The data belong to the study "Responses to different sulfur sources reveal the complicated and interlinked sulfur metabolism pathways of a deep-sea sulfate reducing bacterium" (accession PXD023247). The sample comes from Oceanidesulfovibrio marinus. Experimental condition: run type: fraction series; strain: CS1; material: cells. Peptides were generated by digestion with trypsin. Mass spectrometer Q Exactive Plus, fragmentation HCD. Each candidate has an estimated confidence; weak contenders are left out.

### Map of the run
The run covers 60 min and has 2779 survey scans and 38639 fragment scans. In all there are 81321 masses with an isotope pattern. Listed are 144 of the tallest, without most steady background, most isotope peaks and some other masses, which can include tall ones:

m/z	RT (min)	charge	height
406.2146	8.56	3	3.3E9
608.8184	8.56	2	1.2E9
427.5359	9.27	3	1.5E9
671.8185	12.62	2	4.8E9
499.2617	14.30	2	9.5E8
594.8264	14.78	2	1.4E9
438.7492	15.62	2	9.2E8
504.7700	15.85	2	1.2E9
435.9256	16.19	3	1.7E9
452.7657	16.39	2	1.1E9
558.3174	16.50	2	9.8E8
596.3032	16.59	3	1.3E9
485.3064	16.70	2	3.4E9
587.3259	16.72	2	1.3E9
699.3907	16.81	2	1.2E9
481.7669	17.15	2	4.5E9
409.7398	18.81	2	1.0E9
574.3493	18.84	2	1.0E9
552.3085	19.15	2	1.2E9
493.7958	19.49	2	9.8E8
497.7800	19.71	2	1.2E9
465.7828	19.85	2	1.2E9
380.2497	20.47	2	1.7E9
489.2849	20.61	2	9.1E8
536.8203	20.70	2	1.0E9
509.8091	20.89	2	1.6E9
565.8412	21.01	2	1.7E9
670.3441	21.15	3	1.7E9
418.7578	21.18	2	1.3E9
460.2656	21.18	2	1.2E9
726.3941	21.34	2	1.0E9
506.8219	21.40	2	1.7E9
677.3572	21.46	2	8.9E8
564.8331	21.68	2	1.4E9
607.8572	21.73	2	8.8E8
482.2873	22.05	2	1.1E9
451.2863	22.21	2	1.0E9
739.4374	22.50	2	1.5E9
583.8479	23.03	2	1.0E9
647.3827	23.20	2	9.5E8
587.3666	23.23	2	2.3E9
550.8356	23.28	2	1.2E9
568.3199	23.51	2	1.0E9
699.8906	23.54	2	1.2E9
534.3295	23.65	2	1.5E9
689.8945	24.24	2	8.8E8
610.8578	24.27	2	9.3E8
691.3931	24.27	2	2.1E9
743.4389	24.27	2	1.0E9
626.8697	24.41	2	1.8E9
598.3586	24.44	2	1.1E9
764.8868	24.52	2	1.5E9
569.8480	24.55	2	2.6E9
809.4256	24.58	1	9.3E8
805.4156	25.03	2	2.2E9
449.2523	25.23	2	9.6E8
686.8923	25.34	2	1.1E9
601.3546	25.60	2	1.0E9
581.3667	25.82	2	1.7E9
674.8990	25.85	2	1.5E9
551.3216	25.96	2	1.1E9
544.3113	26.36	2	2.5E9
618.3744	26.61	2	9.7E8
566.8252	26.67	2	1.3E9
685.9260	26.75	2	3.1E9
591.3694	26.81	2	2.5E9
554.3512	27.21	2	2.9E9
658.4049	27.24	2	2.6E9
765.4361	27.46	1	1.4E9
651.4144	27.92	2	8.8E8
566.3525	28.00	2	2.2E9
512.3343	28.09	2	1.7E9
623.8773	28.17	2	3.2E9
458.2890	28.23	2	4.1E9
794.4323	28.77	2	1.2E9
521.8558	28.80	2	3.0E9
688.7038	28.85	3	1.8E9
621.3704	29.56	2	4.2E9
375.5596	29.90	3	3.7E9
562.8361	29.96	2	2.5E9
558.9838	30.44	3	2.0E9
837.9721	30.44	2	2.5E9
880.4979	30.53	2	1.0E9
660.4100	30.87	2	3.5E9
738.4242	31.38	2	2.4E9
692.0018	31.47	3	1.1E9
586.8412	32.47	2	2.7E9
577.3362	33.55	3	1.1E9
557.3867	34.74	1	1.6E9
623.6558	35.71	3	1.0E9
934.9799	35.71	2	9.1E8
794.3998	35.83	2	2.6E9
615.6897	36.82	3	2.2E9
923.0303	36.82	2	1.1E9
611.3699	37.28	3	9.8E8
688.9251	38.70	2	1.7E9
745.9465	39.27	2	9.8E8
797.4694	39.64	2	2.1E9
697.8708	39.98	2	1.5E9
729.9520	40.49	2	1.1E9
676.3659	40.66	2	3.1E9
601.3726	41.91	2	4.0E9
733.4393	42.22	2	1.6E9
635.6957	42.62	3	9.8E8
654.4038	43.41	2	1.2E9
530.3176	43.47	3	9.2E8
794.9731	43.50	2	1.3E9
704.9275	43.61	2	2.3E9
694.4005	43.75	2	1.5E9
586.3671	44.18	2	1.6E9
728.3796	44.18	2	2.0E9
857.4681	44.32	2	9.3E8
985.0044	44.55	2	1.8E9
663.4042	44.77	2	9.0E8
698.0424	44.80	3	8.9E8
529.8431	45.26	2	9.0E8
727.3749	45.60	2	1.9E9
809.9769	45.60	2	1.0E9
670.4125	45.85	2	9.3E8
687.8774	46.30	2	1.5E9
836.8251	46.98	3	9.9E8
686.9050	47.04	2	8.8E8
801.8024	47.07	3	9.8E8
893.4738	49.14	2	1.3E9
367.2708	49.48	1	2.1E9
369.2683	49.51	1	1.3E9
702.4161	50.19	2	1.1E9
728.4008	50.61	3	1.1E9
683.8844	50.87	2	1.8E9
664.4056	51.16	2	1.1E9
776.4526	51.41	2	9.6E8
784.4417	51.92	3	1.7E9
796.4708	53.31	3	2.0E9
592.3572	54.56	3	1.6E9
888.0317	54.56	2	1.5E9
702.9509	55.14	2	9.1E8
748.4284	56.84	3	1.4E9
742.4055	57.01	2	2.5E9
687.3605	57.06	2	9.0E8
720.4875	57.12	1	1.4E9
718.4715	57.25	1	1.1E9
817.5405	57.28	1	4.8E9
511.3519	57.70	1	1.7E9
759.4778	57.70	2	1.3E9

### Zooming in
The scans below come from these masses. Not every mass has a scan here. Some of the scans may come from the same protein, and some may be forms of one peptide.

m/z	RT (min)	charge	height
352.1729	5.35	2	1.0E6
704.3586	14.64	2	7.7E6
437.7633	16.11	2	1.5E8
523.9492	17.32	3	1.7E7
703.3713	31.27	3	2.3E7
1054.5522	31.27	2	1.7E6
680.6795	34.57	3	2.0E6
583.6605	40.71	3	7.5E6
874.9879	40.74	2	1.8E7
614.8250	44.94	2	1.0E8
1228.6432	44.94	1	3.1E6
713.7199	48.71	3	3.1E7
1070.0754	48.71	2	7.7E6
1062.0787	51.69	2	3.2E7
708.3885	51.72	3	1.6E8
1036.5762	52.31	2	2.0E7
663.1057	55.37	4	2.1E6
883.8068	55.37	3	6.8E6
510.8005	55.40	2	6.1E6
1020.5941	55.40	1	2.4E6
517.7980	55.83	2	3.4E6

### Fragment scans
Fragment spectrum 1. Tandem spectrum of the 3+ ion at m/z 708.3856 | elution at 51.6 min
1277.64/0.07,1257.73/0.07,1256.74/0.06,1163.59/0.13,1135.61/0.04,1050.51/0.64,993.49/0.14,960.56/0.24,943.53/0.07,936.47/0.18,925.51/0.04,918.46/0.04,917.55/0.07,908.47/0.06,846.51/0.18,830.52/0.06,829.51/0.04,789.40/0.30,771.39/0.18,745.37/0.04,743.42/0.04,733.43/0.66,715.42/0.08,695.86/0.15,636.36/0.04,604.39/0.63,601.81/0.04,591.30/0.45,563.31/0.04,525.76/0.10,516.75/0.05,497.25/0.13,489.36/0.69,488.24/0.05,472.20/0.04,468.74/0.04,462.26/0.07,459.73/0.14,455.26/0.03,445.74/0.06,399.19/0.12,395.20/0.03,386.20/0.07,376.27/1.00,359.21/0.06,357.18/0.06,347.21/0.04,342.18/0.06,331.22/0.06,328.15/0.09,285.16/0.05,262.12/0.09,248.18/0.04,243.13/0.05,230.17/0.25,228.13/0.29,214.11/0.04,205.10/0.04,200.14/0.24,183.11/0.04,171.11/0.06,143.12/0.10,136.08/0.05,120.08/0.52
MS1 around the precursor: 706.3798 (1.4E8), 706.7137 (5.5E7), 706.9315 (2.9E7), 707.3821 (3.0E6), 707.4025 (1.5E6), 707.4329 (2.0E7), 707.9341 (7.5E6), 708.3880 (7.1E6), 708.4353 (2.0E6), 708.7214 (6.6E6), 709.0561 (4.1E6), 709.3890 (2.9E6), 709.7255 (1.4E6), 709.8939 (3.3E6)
Candidate: [TMT6plex]-TMEPTFGGINLEDIK[TMT6plex] - 99%
Peak assignments: 120.08 [imm. F] | 143.12 [int. GI-CO] | 171.11 [int. GI] | 200.14 [int. IN-CO] | 205.10 [int. FG] | 228.13 [int. IN] | 230.17 [intact tag] | 243.13 [int. LE] | 262.12 [int. FGG] | 285.16 [int. GIN] | 328.15 [int. EPT] | 331.22 [b_1] | 342.18 [int. GGIN] | 357.18 [int. NLE] | 376.27 [y_1] | 462.26 [b_2] | 472.20 [int. NLED] | 489.36 [y_2] | 563.31 [a_3] | 591.30 [b_3] | 604.39 [y_3] | 715.42 [y_4-H2O] | 733.43 [y_4] | 771.39 [b_5-H2O] | 789.40 [b_5] | 846.51 [y_5] | 908.47 [a_6] | 918.46 [b_6-H2O] | 936.47 [b_6] | 943.53 [y_6-NH3] | 960.56 [y_6] | 993.49 [b_7] | 1050.51 [b_8] | 1135.61 [a_9] | 1163.59 [b_9] | 1277.64 [b_10]

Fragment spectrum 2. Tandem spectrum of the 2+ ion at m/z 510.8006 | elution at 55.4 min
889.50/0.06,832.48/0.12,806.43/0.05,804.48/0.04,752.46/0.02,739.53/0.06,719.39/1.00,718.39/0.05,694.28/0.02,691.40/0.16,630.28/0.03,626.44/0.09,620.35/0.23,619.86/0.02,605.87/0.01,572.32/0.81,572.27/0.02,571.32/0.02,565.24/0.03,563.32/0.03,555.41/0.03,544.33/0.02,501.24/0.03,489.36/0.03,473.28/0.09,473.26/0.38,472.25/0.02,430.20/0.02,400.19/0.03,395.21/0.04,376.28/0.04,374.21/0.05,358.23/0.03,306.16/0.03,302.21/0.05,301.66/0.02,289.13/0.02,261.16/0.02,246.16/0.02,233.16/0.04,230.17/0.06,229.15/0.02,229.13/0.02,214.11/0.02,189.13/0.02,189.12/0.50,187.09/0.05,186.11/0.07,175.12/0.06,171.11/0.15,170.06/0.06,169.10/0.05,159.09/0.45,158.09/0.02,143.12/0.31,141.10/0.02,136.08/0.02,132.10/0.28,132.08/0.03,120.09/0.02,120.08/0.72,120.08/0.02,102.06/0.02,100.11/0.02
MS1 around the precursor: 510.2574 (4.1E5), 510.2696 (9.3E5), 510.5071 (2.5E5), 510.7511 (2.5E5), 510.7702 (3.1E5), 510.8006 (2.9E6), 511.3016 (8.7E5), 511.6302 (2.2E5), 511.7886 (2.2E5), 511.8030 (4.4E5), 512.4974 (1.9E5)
Candidate: [TMT6plex]-GADVFLGL - 98%
Peak assignments: 120.08 [imm. F] | 132.10 [y_1] | 171.11 [y_2-H2O] | 189.12 [y_2] | 230.17 [intact tag] | 233.16 [int. FL-CO] | 261.16 [int. FL] | 302.21 [y_3] | 358.23 [b_2] | 473.26 [b_3] | 544.33 [a_4] | 572.32 [b_4] | 691.40 [a_5] | 719.39 [b_5] | 804.48 [a_6] | 832.48 [b_6] | 889.50 [b_7]

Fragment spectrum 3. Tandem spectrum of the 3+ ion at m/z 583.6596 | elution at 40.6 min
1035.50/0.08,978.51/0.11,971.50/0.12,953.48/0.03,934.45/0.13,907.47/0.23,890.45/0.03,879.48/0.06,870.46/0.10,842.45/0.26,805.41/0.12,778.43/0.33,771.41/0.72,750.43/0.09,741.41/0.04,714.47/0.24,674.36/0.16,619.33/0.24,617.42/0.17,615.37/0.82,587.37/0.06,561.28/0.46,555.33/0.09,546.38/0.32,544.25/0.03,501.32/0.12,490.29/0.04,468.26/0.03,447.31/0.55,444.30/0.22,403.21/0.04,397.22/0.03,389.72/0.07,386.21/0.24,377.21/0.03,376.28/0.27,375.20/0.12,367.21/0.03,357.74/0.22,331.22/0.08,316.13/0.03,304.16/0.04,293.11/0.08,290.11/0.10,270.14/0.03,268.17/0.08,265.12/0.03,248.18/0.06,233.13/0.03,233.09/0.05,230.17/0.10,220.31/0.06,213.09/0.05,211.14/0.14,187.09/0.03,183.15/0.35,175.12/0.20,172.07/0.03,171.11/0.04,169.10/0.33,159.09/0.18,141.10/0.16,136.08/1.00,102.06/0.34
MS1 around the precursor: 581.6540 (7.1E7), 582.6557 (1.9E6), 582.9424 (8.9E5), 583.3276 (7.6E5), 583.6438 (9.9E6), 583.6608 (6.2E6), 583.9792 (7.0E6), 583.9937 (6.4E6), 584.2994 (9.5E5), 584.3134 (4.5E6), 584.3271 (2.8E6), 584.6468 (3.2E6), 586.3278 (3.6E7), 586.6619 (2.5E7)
Candidate: [TMT6plex]-M[Oxidation]LEWETPAVAK[TMT6plex] - 99%
Peak assignments: 102.06 [imm. E] | 159.09 [imm. W] | 230.17 [intact tag] | 268.17 [int. PAV] | 270.14 [int. TPA] | 357.74 [y_5(2+)] | 376.28 [y_1] | 377.21 [b_1] | 447.31 [y_2] | 490.29 [b_2] | 546.38 [y_3] | 555.33 [b_3-CH4SO] | 617.42 [y_4] | 619.33 [b_3] | 714.47 [y_5] | 741.41 [b_4-CH4SO] | 805.41 [b_4] | 870.46 [b_5-CH4SO] | 934.45 [b_5] | 971.50 [b_6-CH4SO] | 1035.50 [b_6]

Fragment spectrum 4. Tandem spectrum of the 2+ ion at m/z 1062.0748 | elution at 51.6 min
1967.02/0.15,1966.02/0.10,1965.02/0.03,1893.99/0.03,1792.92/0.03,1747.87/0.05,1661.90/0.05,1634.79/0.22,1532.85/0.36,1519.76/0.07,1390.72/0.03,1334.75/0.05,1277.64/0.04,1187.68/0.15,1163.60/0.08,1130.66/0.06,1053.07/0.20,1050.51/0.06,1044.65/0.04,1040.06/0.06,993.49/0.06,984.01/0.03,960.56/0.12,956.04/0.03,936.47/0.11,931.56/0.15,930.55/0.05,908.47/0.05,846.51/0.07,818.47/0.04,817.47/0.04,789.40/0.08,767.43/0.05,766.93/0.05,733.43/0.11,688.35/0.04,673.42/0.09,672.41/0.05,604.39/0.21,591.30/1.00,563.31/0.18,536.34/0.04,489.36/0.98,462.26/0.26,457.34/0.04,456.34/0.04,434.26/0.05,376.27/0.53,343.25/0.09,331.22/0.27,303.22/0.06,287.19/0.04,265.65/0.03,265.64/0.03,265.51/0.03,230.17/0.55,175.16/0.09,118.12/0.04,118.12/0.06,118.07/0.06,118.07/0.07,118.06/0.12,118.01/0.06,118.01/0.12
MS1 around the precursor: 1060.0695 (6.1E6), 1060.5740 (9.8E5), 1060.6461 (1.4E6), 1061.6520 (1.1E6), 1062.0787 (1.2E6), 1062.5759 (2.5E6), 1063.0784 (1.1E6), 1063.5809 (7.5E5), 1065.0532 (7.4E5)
Same neutral mass as scan 1, in a different charge state and at about the same time. The peaks in common include scan 1's b_9, b_10, y_1, y_2, y_3, y_4, y_5 and y_6.
Candidate: [TMT6plex]-TMEPTFGGINLEDIK[TMT6plex] - 99%
Peak assignments: 230.17 [intact tag] | 303.22 [a_1] | 331.22 [b_1] | 376.27 [y_1] | 434.26 [a_2] | 462.26 [b_2] | 489.36 [y_2] | 563.31 [a_3] | 591.30 [b_3] | 604.39 [y_3] | 688.35 [b_4] | 733.43 [y_4] | 766.93 [y_12(2+)] | 767.43 [y_12(2+) iso1] | 789.40 [b_5] | 846.51 [y_5] | 908.47 [a_6] | 936.47 [b_6] | 960.56 [y_6] | 993.49 [b_7] | 1050.51 [b_8] | 1053.07 [prec-H2O(2+)] | 1130.66 [y_8] | 1163.60 [b_9] | 1187.68 [y_9] | 1277.64 [b_10] | 1334.75 [y_10] | 1390.72 [b_11] | 1519.76 [b_12] | 1532.85 [y_12] | 1634.79 [b_13] | 1661.90 [y_13] | 1747.87 [b_14] | 1792.92 [y_14]

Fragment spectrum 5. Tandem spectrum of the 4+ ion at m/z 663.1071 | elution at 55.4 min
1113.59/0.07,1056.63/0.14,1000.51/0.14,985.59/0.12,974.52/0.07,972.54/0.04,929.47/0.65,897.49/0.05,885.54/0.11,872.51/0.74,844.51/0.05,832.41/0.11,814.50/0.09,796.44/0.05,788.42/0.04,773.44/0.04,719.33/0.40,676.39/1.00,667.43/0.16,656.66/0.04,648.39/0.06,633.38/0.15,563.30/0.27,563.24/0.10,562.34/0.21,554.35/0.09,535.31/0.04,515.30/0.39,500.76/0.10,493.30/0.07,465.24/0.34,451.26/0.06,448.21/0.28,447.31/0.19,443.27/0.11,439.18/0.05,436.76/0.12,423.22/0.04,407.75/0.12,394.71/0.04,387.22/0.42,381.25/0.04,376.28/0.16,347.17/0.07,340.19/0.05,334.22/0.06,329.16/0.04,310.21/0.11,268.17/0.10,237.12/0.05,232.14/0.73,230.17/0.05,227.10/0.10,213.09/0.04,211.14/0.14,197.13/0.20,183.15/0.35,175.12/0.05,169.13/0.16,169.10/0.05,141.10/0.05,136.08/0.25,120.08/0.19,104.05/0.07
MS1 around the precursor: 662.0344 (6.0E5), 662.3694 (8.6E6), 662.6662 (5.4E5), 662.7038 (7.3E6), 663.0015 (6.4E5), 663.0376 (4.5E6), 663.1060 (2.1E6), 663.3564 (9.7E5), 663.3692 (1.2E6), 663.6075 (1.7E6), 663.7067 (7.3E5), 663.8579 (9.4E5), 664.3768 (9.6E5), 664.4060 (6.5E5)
Candidate: [TMT6plex]-NPIIFAMANPDPEITYADAK[TMT6plex] - 99%
Peak assignments: 104.05 [imm. M] | 120.08 [imm. F] | 136.08 [imm. Y] | 230.17 [intact tag] | 376.28 [y_1] | 447.31 [y_2] | 554.35 [b_3] | 562.34 [y_3] | 633.38 [y_4] | 667.43 [b_4] | 796.44 [y_5] | 814.50 [b_5] | 885.54 [b_6] | 897.49 [y_6]

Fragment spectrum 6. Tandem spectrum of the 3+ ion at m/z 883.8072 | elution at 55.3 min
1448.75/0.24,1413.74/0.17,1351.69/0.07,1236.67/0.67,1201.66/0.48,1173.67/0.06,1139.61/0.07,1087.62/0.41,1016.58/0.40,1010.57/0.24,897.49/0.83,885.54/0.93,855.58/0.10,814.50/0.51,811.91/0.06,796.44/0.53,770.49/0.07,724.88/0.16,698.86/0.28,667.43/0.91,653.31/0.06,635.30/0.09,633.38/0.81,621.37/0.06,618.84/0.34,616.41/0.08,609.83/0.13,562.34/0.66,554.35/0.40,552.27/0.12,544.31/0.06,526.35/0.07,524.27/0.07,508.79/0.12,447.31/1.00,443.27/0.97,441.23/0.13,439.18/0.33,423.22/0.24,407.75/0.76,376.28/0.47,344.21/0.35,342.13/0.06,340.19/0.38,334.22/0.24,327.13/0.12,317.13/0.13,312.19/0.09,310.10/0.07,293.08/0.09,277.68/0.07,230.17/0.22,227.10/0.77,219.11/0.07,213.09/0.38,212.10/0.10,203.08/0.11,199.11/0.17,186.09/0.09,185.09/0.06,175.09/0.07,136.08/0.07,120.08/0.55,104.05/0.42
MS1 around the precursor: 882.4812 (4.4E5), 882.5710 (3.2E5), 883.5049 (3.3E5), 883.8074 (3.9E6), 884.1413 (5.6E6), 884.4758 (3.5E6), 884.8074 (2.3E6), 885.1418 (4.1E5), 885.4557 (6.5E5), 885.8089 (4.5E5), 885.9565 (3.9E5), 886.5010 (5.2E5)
Same neutral mass as scan 5, at another charge and at about the same time. Shared peaks include scan 5's b_5, b_6, y_1, y_2, y_3, y_4, y_5 and y_6.
Candidate: [TMT6plex]-NPIIFAMANPDPEITYADAK[TMT6plex] - 99%
Peak assignments: 104.05 [imm. M] | 120.08 [imm. F] | 136.08 [imm. Y] | 175.09 [int. AM-CO] | 185.09 [int. PD-CO] | 186.09 [int. AN] | 199.11 [int. PE-CO] | 203.08 [int. AM] | 212.10 [int. NP] | 213.09 [int. PD] | 219.11 [int. FA] | 227.10 [int. PE] | 230.17 [intact tag] | 317.13 [int. MAN] | 327.13 [int. NPD] | 340.19 [int. PEI] | 342.13 [int. DPE] | 344.21 [b_1] | 376.28 [y_1] | 439.18 [int. PDPE] | 441.23 [int. PEIT] | 447.31 [y_2] | 526.35 [a_3] | 552.27 [int. PDPEI] | 554.35 [b_3] | 562.34 [y_3] | 609.83 [y_9-H2O(2+)] | 618.84 [y_9(2+)] | 633.38 [y_4] | 653.31 [int. PDPEIT] | 667.43 [b_4] | 724.88 [y_11(2+)] | 796.44 [y_5] | 814.50 [b_5] | 885.54 [b_6] | 897.49 [y_6] | 1010.57 [y_7] | 1016.58 [b_7] | 1087.62 [b_8] | 1139.61 [y_8] | 1173.67 [a_9] | 1201.66 [b_9] | 1236.67 [y_9] | 1351.69 [y_10] | 1413.74 [b_11] | 1448.75 [y_11]

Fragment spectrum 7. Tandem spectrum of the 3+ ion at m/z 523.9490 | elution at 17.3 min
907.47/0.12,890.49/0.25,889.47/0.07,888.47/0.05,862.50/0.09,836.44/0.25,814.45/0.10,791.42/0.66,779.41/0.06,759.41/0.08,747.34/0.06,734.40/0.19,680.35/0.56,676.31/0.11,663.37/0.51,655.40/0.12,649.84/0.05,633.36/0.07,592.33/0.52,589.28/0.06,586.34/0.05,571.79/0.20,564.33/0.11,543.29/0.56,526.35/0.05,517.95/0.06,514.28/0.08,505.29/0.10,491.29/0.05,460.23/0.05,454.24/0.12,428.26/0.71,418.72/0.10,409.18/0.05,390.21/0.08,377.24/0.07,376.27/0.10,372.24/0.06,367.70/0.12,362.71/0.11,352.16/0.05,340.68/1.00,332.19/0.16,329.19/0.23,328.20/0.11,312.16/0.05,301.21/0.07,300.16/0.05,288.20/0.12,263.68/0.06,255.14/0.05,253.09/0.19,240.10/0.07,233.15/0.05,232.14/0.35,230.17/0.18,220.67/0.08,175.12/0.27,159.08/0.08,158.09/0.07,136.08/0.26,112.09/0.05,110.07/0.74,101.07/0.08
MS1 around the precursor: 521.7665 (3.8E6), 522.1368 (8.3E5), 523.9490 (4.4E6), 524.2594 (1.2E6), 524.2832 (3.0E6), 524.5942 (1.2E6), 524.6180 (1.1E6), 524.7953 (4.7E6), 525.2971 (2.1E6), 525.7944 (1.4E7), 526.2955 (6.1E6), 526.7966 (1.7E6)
Candidate: [TMT6plex]-AAGYAAGVHDVGPR - 99%
Peak assignments: 110.07 [imm. H] | 112.09 [imm. R-NH3] | 136.08 [imm. Y] | 158.09 [y_1-NH3] | 175.12 [y_1] | 230.17 [intact tag] | 253.09 [int. HD] | 255.14 [y_2-NH3] | 301.21 [b_1] | 312.16 [y_3-NH3] | 329.19 [y_3] | 340.68 [y_6(2+)] | 352.16 [int. VHD] | 372.24 [b_2] | 390.21 [y_7(2+)] | 409.18 [int. GVHD] | 418.72 [y_8(2+)] | 428.26 [y_4] | 454.24 [y_9(2+)] | 514.28 [b_9(2+)] | 517.95 [prec-H2O(3+)] | 543.29 [y_5] | 564.33 [a_4] | 571.79 [b_10(2+)] | 592.33 [b_4] | 649.84 [b_12(2+)] | 663.37 [b_5] | 680.35 [y_6] | 734.40 [b_6] | 779.41 [y_7] | 791.42 [b_7] | 836.44 [y_8] | 862.50 [a_8] | 890.49 [b_8] | 907.47 [y_9]

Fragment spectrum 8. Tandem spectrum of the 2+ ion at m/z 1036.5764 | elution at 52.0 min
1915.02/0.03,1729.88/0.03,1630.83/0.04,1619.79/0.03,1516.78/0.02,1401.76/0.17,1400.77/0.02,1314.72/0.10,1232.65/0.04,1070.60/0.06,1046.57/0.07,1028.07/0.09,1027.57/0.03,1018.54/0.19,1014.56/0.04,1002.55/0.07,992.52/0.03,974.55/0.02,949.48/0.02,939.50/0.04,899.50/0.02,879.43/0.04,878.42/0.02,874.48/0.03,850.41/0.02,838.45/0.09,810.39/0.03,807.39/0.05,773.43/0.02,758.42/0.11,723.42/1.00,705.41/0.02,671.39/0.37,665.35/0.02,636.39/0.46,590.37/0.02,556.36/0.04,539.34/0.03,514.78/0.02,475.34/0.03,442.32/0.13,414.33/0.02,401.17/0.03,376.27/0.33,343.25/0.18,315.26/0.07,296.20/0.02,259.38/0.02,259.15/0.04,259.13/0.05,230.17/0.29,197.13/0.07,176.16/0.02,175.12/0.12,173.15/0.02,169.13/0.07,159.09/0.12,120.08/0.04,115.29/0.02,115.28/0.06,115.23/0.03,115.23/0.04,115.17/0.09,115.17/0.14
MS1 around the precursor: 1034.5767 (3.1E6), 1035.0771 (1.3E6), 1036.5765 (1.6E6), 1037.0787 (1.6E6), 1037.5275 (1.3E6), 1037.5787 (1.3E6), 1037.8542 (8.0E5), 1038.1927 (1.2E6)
Candidate: [TMT6plex]-LVNDSPFPVTTPVAMVR - 99%
Peak assignments: 120.08 [imm. F] | 175.12 [y_1] | 230.17 [intact tag] | 315.26 [a_1] | 343.25 [b_1] | 414.33 [a_2] | 442.32 [b_2] | 539.34 [b_3-NH3] | 556.36 [b_3] | 671.39 [b_4] | 758.42 [b_5] | 773.43 [y_7] | 838.45 [b_6-NH3] | 874.48 [y_8] | 974.55 [a_7] | 1002.55 [b_7] | 1027.57 [prec-H2O(2+)] | 1028.07 [prec-NH3(2+)] | 1070.60 [y_10] | 1314.72 [y_12] | 1400.77 [b_11] | 1401.76 [y_13] | 1516.78 [y_14] | 1630.83 [y_15] | 1729.88 [y_16]

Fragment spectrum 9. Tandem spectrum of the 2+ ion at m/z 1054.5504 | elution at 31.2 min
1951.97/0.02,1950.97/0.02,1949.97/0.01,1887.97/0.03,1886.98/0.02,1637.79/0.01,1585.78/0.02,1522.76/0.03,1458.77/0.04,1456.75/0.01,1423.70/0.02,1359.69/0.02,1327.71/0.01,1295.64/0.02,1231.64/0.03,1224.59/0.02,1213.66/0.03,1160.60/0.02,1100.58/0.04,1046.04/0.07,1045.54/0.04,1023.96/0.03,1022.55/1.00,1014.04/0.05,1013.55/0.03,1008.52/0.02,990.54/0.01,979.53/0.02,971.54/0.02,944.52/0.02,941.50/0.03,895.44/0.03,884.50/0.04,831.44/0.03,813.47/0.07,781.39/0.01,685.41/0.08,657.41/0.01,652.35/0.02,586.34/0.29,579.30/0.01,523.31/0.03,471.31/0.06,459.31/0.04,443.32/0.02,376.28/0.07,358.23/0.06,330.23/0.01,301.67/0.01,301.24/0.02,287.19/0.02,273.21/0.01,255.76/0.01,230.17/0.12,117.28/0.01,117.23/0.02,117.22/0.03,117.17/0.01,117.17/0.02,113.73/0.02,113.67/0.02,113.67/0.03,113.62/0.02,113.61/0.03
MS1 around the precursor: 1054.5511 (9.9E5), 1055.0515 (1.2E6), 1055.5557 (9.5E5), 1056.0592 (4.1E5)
Candidate: [TMT6plex]-GALDVQASEINEEM[Oxidation]K[TMT6plex] - 99%
Peak assignments: 230.17 [intact tag] | 287.19 [b_1] | 330.23 [a_2] | 358.23 [b_2] | 376.28 [y_1] | 443.32 [a_3] | 459.31 [y_2-CH4SO] | 471.31 [b_3] | 523.31 [y_2] | 586.34 [b_4] | 652.35 [y_3] | 657.41 [a_5] | 685.41 [b_5] | 781.39 [y_4] | 813.47 [b_6] | 831.44 [y_5-CH4SO] | 884.50 [b_7] | 895.44 [y_5] | 944.52 [y_6-CH4SO] | 971.54 [b_8] | 1008.52 [y_6] | 1022.55 [prec-CH4SO(2+)] | 1045.54 [prec-H2O(2+)] | 1046.04 [prec-NH3(2+)] | 1100.58 [b_9] | 1160.60 [y_8-CH4SO] | 1213.66 [b_10] | 1224.59 [y_8] | 1231.64 [y_9-CH4SO] | 1295.64 [y_9] | 1327.71 [b_11] | 1359.69 [y_10-CH4SO] | 1423.70 [y_10] | 1456.75 [b_12] | 1458.77 [y_11-CH4SO] | 1522.76 [y_11] | 1585.78 [b_13] | 1637.79 [y_12]

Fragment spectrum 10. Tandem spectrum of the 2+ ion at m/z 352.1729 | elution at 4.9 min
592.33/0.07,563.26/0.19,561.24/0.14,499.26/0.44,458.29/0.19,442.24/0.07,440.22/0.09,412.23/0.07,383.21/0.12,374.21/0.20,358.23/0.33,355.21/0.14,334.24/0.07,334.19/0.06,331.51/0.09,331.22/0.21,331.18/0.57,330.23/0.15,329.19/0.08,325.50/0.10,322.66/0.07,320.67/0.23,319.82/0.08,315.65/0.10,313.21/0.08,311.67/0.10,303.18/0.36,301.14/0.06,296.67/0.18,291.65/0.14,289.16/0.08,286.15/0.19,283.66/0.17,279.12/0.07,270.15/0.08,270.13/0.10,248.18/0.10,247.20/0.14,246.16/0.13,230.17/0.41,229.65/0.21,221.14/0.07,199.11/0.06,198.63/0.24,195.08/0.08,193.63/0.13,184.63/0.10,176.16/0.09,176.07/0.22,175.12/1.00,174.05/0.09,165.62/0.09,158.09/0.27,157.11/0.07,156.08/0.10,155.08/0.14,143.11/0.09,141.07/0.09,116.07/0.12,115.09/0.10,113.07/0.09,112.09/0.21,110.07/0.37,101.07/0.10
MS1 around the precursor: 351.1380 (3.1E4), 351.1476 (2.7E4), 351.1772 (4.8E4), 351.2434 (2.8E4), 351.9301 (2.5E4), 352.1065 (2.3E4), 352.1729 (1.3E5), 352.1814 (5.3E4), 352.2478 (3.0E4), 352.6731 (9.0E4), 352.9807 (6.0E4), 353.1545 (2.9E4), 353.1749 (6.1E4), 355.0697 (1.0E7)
Candidate: none found

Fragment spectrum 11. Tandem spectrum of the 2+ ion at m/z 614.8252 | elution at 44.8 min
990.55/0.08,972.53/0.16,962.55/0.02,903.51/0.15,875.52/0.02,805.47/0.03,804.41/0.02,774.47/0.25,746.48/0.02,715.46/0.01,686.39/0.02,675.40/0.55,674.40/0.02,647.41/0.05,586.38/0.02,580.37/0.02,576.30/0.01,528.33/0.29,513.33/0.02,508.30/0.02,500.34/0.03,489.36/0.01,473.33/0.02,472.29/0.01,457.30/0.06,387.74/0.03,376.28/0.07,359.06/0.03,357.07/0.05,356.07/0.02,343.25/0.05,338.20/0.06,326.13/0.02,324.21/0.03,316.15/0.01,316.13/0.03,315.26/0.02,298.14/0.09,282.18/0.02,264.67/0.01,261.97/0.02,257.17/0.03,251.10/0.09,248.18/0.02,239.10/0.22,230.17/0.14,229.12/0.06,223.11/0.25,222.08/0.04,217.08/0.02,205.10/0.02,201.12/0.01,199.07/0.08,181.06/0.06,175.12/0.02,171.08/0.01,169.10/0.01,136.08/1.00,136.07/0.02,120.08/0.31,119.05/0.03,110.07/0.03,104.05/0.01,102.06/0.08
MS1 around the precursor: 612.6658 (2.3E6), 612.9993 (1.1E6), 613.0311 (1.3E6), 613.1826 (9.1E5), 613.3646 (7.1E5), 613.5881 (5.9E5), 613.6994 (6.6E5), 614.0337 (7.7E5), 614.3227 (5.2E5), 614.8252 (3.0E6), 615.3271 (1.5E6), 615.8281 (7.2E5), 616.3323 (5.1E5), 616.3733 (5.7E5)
Candidate: [TMT6plex]-INAFVESYG - 99%
Peak assignments: 102.06 [imm. E] | 120.08 [imm. F] | 136.08 [imm. Y] | 199.07 [int. ES-H2O] | 201.12 [int. VE-CO] | 217.08 [int. ES] | 223.11 [int. SY-CO] | 229.12 [int. VE] | 230.17 [intact tag] | 239.10 [y_2] | 251.10 [int. SY] | 298.14 [int. VES-H2O] | 315.26 [a_1] | 316.15 [int. VES] | 326.13 [y_3] | 343.25 [b_1] | 457.30 [b_2] | 500.34 [a_3] | 528.33 [b_3] | 647.41 [a_4] | 675.40 [b_4] | 746.48 [a_5] | 774.47 [b_5] | 875.52 [a_6] | 903.51 [b_6] | 962.55 [a_7] | 972.53 [b_7-H2O] | 990.55 [b_7]

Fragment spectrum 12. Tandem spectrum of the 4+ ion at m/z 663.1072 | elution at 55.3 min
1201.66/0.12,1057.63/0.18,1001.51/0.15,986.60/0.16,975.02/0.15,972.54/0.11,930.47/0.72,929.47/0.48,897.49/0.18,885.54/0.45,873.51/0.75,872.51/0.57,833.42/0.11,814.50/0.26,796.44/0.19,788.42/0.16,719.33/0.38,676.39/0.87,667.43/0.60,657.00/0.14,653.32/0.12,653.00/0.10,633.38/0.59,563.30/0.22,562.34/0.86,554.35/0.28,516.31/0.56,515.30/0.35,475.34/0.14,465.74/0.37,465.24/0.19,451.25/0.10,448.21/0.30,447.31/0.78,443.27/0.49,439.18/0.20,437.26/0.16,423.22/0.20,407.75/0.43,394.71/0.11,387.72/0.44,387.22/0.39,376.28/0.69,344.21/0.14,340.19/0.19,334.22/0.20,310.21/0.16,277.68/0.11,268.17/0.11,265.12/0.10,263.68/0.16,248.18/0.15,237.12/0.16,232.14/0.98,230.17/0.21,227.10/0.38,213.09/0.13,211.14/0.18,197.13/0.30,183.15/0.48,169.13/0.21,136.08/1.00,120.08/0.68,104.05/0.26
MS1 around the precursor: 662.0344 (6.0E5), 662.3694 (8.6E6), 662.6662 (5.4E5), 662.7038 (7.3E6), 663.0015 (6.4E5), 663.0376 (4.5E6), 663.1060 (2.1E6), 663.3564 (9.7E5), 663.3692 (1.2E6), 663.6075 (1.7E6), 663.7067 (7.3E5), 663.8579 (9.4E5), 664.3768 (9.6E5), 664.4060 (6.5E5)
The same neutral mass as scan 6, at another charge and at about the same time. The peaks in common include that scan's b_6, b_9, y_1, y_2, y_3, y_4, y_5 and y_6.
Candidate: [TMT6plex]-NPIIFAMANPDPEITYADAK[TMT6plex] - 99%
Peak assignments: 104.05 [imm. M] | 120.08 [imm. F] | 136.08 [imm. Y] | 230.17 [intact tag] | 340.19 [int. PEI] | 344.21 [b_1] | 376.28 [y_1] | 439.18 [int. PDPE] | 447.31 [y_2] | 554.35 [b_3] | 562.34 [y_3] | 633.38 [y_4] | 667.43 [b_4] | 796.44 [y_5] | 814.50 [b_5] | 885.54 [b_6] | 897.49 [y_6] | 1201.66 [b_9]

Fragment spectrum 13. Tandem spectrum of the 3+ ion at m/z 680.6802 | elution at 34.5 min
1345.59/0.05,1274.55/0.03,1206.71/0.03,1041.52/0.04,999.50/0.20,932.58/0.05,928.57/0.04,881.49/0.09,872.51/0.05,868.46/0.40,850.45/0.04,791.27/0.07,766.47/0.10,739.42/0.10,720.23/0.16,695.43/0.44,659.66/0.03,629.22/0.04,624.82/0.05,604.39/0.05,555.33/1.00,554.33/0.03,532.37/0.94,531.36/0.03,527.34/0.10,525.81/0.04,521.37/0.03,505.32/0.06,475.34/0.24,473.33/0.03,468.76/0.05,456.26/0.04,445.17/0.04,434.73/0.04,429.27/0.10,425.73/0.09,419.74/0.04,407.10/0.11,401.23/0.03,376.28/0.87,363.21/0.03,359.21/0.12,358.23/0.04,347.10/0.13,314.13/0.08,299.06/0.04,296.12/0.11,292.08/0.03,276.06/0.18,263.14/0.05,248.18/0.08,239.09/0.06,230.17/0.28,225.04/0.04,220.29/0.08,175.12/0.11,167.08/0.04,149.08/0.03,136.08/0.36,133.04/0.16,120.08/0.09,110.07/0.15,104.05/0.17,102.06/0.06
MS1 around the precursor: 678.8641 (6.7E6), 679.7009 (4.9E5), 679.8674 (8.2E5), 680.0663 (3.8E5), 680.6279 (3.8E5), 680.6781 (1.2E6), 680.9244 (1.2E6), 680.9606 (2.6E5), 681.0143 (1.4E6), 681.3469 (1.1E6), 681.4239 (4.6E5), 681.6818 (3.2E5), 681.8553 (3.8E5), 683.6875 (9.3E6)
Candidate: [TMT6plex]-EPVPSEMC[Carbamidomethyl]DAYGVK[TMT6plex] - 99%
Peak assignments: 102.06 [imm. E] | 104.05 [imm. M] | 133.04 [imm. C(cam)] | 136.08 [imm. Y] | 230.17 [intact tag] | 276.06 [int. C[Carbamidomethyl]D] | 292.08 [int. MC[Carbamidomethyl]] | 296.12 [int. PSE-H2O] | 314.13 [int. PSE] | 347.10 [int. C[Carbamidomethyl]DA] | 359.21 [b_1] | 376.28 [y_1] | 407.10 [int. MC[Carbamidomethyl]D] | 445.17 [int. PSEM] | 456.26 [b_2] | 475.34 [y_2] | 527.34 [a_3] | 532.37 [y_3] | 555.33 [b_3] | 695.43 [y_4] | 720.23 [int. PSEMC[Carbamidomethyl]D] | 739.42 [b_5] | 766.47 [y_5] | 850.45 [b_6-H2O] | 868.46 [b_6] | 881.49 [y_6] | 999.50 [b_7] | 1041.52 [y_7] | 1274.55 [b_9] | 1345.59 [b_10]

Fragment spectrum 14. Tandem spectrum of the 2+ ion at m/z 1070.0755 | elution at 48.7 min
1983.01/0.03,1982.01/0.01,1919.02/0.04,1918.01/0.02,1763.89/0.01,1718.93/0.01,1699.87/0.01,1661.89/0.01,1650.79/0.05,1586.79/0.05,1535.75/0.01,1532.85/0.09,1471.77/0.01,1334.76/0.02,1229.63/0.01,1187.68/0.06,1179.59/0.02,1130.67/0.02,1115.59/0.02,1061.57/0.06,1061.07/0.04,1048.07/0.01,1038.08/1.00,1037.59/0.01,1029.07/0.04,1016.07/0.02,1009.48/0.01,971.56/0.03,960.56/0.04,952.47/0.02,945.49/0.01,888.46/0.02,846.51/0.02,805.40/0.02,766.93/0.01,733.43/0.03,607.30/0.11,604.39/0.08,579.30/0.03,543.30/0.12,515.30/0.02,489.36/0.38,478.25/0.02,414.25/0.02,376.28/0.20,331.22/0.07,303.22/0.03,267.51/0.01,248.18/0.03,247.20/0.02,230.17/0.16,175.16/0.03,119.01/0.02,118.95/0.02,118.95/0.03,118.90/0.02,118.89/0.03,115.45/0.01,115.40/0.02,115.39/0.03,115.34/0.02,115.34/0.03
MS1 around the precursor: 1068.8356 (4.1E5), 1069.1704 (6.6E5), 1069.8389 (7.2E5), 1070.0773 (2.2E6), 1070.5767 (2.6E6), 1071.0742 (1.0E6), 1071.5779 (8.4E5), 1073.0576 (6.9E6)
Against scan 4, the neutral mass is about 16.00 Da heavier. Shared peaks include that scan's y_5, y_6, y_8, y_9, y_10, y_12, y_12(2+) and y_13. Shifted by that mass: scan 4's b_2 to 478.25, b_3 to 607.30, b_5 to 805.40, b_6 to 952.47, b_7 to 1009.48.
Candidate: [TMT6plex]-TM[Oxidation]EPTFGGINLEDIK[TMT6plex] - 99%
Peak assignments: 230.17 [intact tag] | 303.22 [a_1] | 331.22 [b_1] | 376.28 [y_1] | 414.25 [b_2-CH4SO] | 478.25 [b_2] | 489.36 [y_2] | 543.30 [b_3-CH4SO] | 579.30 [a_3] | 604.39 [y_3] | 607.30 [b_3] | 733.43 [y_4] | 766.93 [y_12(2+)] | 805.40 [b_5] | 846.51 [y_5] | 888.46 [b_6-CH4SO] | 945.49 [b_7-CH4SO] | 952.47 [b_6] | 960.56 [y_6] | 1009.48 [b_7] | 1038.08 [prec-CH4SO(2+)] | 1061.07 [prec-H2O(2+)] | 1061.57 [prec-NH3(2+)] | 1115.59 [b_9-CH4SO] | 1130.67 [y_8] | 1179.59 [b_9] | 1187.68 [y_9] | 1229.63 [b_10-CH4SO] | 1334.76 [y_10] | 1471.77 [b_12-CH4SO] | 1532.85 [y_12] | 1535.75 [b_12] | 1586.79 [b_13-CH4SO] | 1650.79 [b_13] | 1661.89 [y_13] | 1699.87 [b_14-CH4SO]

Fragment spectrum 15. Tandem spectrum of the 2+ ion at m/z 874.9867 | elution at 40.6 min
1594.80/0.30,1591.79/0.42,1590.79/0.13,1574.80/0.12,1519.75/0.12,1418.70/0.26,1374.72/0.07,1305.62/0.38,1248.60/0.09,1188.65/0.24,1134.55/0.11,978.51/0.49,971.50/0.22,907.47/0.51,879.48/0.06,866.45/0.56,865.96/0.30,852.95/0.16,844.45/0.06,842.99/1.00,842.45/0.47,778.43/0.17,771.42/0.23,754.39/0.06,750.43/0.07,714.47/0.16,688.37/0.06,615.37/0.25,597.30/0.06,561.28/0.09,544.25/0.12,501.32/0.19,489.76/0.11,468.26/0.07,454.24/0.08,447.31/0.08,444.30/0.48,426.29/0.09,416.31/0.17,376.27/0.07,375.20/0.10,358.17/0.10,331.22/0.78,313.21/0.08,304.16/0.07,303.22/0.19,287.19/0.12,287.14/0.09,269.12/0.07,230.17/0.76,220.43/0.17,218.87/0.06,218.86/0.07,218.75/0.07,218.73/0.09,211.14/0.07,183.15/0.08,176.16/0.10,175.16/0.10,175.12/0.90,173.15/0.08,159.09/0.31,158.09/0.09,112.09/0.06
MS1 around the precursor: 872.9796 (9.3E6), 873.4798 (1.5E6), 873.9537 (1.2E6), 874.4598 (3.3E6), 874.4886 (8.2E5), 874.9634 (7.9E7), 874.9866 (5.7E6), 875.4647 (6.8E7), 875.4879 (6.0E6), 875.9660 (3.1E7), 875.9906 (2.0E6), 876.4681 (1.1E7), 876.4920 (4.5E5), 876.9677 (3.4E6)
Same neutral mass as scan 3, in a different charge state and at about the same time. The peaks in common include that scan's y_1, y_2 and y_5.
Candidate: [TMT6plex]-M[Oxidation]LEWETPAVAK[TMT6plex] - 55%
Peak assignments: 159.09 [imm. W] | 230.17 [intact tag] | 376.27 [y_1] | 426.29 [b_2-CH4SO] | 447.31 [y_2] | 714.47 [y_5] | 842.99 [prec-CH4SO(2+)] | 971.50 [b_6-CH4SO]

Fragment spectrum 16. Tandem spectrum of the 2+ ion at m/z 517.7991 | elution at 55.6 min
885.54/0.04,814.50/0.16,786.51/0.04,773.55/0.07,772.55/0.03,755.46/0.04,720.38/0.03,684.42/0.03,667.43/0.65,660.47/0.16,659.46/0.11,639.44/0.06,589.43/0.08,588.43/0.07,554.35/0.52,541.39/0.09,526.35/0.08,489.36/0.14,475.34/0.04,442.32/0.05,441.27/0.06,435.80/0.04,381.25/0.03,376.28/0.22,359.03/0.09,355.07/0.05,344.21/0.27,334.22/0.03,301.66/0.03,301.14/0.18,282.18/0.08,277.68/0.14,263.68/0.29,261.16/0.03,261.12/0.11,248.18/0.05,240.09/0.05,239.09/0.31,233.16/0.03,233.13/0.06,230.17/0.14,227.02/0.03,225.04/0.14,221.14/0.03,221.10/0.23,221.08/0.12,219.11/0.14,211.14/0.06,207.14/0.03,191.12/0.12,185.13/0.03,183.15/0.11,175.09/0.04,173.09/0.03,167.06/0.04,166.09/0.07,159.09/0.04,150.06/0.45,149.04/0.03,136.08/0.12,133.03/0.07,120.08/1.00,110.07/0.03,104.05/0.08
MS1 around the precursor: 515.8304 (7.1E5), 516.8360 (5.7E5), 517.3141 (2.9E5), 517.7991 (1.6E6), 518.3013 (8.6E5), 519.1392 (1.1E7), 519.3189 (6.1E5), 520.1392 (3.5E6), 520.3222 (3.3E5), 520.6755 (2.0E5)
Against scan 5, this peptide measures about 1614.82 Da lighter. Recurring here: scan 5's b_3, b_4, b_5 and b_6.
Candidate: [TMT6plex]-NPIIFAM - 99%
Peak assignments: 104.05 [imm. M] | 120.08 [imm. F] | 150.06 [y_1] | 183.15 [int. PI-CO] | 191.12 [int. FA-CO] | 211.14 [int. PI] | 219.11 [int. FA] | 221.10 [y_2] | 230.17 [intact tag] | 233.16 [int. IF-CO] | 261.16 [int. IF] | 344.21 [b_1] | 441.27 [b_2] | 526.35 [a_3] | 554.35 [b_3] | 639.44 [a_4] | 667.43 [b_4] | 786.51 [a_5] | 814.50 [b_5] | 885.54 [b_6]

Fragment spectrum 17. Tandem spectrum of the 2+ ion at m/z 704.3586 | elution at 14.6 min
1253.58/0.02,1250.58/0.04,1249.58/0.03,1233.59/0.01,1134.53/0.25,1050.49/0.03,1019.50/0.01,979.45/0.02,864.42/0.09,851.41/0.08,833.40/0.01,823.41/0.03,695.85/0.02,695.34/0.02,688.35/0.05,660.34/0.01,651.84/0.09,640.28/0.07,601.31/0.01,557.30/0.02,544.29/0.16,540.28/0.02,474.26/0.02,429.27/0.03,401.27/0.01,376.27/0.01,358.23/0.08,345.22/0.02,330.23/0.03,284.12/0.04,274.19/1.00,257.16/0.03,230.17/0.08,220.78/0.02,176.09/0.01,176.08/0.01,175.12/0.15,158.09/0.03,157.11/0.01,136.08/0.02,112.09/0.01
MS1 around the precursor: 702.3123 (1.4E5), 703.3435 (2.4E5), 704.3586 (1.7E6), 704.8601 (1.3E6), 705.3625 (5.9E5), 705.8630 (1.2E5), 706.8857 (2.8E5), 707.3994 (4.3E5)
Candidate: [TMT6plex]-QADGSYPADVR - 99%
Peak assignments: 112.09 [imm. R-NH3] | 136.08 [imm. Y] | 157.11 [y_1-H2O] | 158.09 [y_1-NH3] | 175.12 [y_1] | 230.17 [intact tag] | 257.16 [y_2-NH3] | 274.19 [y_2] | 284.12 [int. PAD] | 330.23 [a_1] | 358.23 [b_1] | 401.27 [a_2] | 429.27 [b_2] | 540.28 [y_5-NH3] | 544.29 [b_3] | 557.30 [y_5] | 601.31 [b_4] | 688.35 [b_5] | 695.34 [prec-H2O(2+)] | 695.85 [prec-NH3(2+)] | 823.41 [a_6] | 833.40 [b_6-H2O] | 851.41 [b_6] | 864.42 [y_8] | 979.45 [y_9] | 1019.50 [b_8] | 1050.49 [y_10] | 1134.53 [b_9] | 1233.59 [b_10]

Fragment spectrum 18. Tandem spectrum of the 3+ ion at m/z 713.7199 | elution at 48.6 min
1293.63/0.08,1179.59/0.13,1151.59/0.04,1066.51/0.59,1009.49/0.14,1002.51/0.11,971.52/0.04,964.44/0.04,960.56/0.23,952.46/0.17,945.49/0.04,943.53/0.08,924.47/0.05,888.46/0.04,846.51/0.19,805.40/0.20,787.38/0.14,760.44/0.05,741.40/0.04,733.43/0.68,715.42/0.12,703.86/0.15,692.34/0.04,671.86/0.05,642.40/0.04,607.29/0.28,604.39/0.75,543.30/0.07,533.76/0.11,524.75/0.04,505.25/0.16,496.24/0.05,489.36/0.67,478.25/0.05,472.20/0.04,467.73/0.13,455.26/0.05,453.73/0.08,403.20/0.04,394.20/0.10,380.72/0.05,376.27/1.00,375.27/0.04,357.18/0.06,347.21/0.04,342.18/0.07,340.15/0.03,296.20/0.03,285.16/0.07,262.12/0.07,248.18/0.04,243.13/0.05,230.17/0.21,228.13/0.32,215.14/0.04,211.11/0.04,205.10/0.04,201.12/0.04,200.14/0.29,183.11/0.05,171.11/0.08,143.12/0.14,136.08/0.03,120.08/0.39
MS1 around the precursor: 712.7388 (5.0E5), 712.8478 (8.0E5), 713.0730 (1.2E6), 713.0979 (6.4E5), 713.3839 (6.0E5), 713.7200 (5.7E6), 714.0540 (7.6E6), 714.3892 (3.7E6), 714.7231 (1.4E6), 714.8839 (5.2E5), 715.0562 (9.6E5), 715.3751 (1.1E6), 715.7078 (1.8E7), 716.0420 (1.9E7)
The same neutral mass as scan 14, in a different charge state and at about the same time. The peaks in common include that scan's b_7, b_9, y_1, y_2, y_3, y_4, y_5 and y_6.
Candidate: [TMT6plex]-TM[Oxidation]EPTFGGINLEDIK[TMT6plex] - 99%
Peak assignments: 120.08 [imm. F] | 143.12 [int. GI-CO] | 171.11 [int. GI] | 200.14 [int. IN-CO] | 205.10 [int. FG] | 215.14 [int. LE-CO] | 228.13 [int. IN] | 230.17 [intact tag] | 243.13 [int. LE] | 262.12 [int. FGG] | 285.16 [int. GIN] | 342.18 [int. GGIN] | 357.18 [int. NLE] | 376.27 [y_1] | 403.20 [int. PTFG] | 472.20 [int. NLED] | 478.25 [b_2] | 489.36 [y_2] | 543.30 [b_3-CH4SO] | 604.39 [y_3] | 607.29 [b_3] | 715.42 [y_4-H2O] | 733.43 [y_4] | 741.40 [b_5-CH4SO] | 787.38 [b_5-H2O] | 805.40 [b_5] | 846.51 [y_5] | 888.46 [b_6-CH4SO] | 924.47 [a_6] | 943.53 [y_6-NH3] | 945.49 [b_7-CH4SO] | 952.46 [b_6] | 960.56 [y_6] | 1002.51 [b_8-CH4SO] | 1009.49 [b_7] | 1066.51 [b_8] | 1151.59 [a_9] | 1179.59 [b_9] | 1293.63 [b_10]

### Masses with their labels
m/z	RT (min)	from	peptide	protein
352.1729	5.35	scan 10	no label	-
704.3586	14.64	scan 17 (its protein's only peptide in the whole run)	[TMT6plex]-QADGSYPADVR	HAMP domain-containing protein (A0ABX6NE57) (rests on one peptide)
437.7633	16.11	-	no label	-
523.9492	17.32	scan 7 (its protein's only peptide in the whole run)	[TMT6plex]-AAGYAAGVHDVGPR	BMP family ABC transporter substrate-binding protein (A0ABX6NHT7) (rests on one peptide)
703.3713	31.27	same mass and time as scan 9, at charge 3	[TMT6plex]-GALDVQASEINEEM[Oxidation]K[TMT6plex]	Malate dehydrogenase (A0A6P1ZBZ7)
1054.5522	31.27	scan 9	[TMT6plex]-GALDVQASEINEEM[Oxidation]K[TMT6plex]	Malate dehydrogenase (A0A6P1ZBZ7)
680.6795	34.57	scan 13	[TMT6plex]-EPVPSEMC[Carbamidomethyl]DAYGVK[TMT6plex]	Malate dehydrogenase (A0A6P1ZBZ7)
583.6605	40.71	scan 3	[TMT6plex]-M[Oxidation]LEWETPAVAK[TMT6plex]	Malate dehydrogenase (A0A6P1ZBZ7)
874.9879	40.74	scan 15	[TMT6plex]-M[Oxidation]LEWETPAVAK[TMT6plex] (uncertain)	Malate dehydrogenase (A0A6P1ZBZ7), if the peptide is right
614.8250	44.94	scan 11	[TMT6plex]-INAFVESYG	Malate dehydrogenase (A0A6P1ZBZ7)
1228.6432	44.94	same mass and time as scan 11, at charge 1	[TMT6plex]-INAFVESYG	Malate dehydrogenase (A0A6P1ZBZ7)
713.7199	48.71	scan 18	[TMT6plex]-TM[Oxidation]EPTFGGINLEDIK[TMT6plex]	Malate dehydrogenase (A0A6P1ZBZ7)
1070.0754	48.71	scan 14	[TMT6plex]-TM[Oxidation]EPTFGGINLEDIK[TMT6plex]	Malate dehydrogenase (A0A6P1ZBZ7)
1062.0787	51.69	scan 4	[TMT6plex]-TMEPTFGGINLEDIK[TMT6plex]	Malate dehydrogenase (A0A6P1ZBZ7)
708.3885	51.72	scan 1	[TMT6plex]-TMEPTFGGINLEDIK[TMT6plex]	Malate dehydrogenase (A0A6P1ZBZ7)
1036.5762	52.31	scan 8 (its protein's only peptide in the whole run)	[TMT6plex]-LVNDSPFPVTTPVAMVR	DUF362 domain-containing protein (A0ABX6NEW8) (rests on one peptide)
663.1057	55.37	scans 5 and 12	[TMT6plex]-NPIIFAMANPDPEITYADAK[TMT6plex]	Malate dehydrogenase (A0A6P1ZBZ7)
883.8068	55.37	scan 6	[TMT6plex]-NPIIFAMANPDPEITYADAK[TMT6plex]	Malate dehydrogenase (A0A6P1ZBZ7)
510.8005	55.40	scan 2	[TMT6plex]-GADVFLGL	Malate dehydrogenase (A0A6P1ZBZ7)
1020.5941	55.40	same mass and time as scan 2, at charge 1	[TMT6plex]-GADVFLGL	Malate dehydrogenase (A0A6P1ZBZ7)
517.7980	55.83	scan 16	[TMT6plex]-NPIIFAM	Malate dehydrogenase (A0A6P1ZBZ7)

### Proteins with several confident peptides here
- Scans 1, 2, 3, 4, 5, 6, 9, 11, 12, 13, 14, 16 and 18: 8 peptides of Malate dehydrogenase (DQK91_21620, A0A6P1ZBZ7). These scans cover residues 125-139, 253-260, 277-296, 327-341, 354-367, 385-395 and 428-436 of its 436 residues. Scan 15 may belong here too.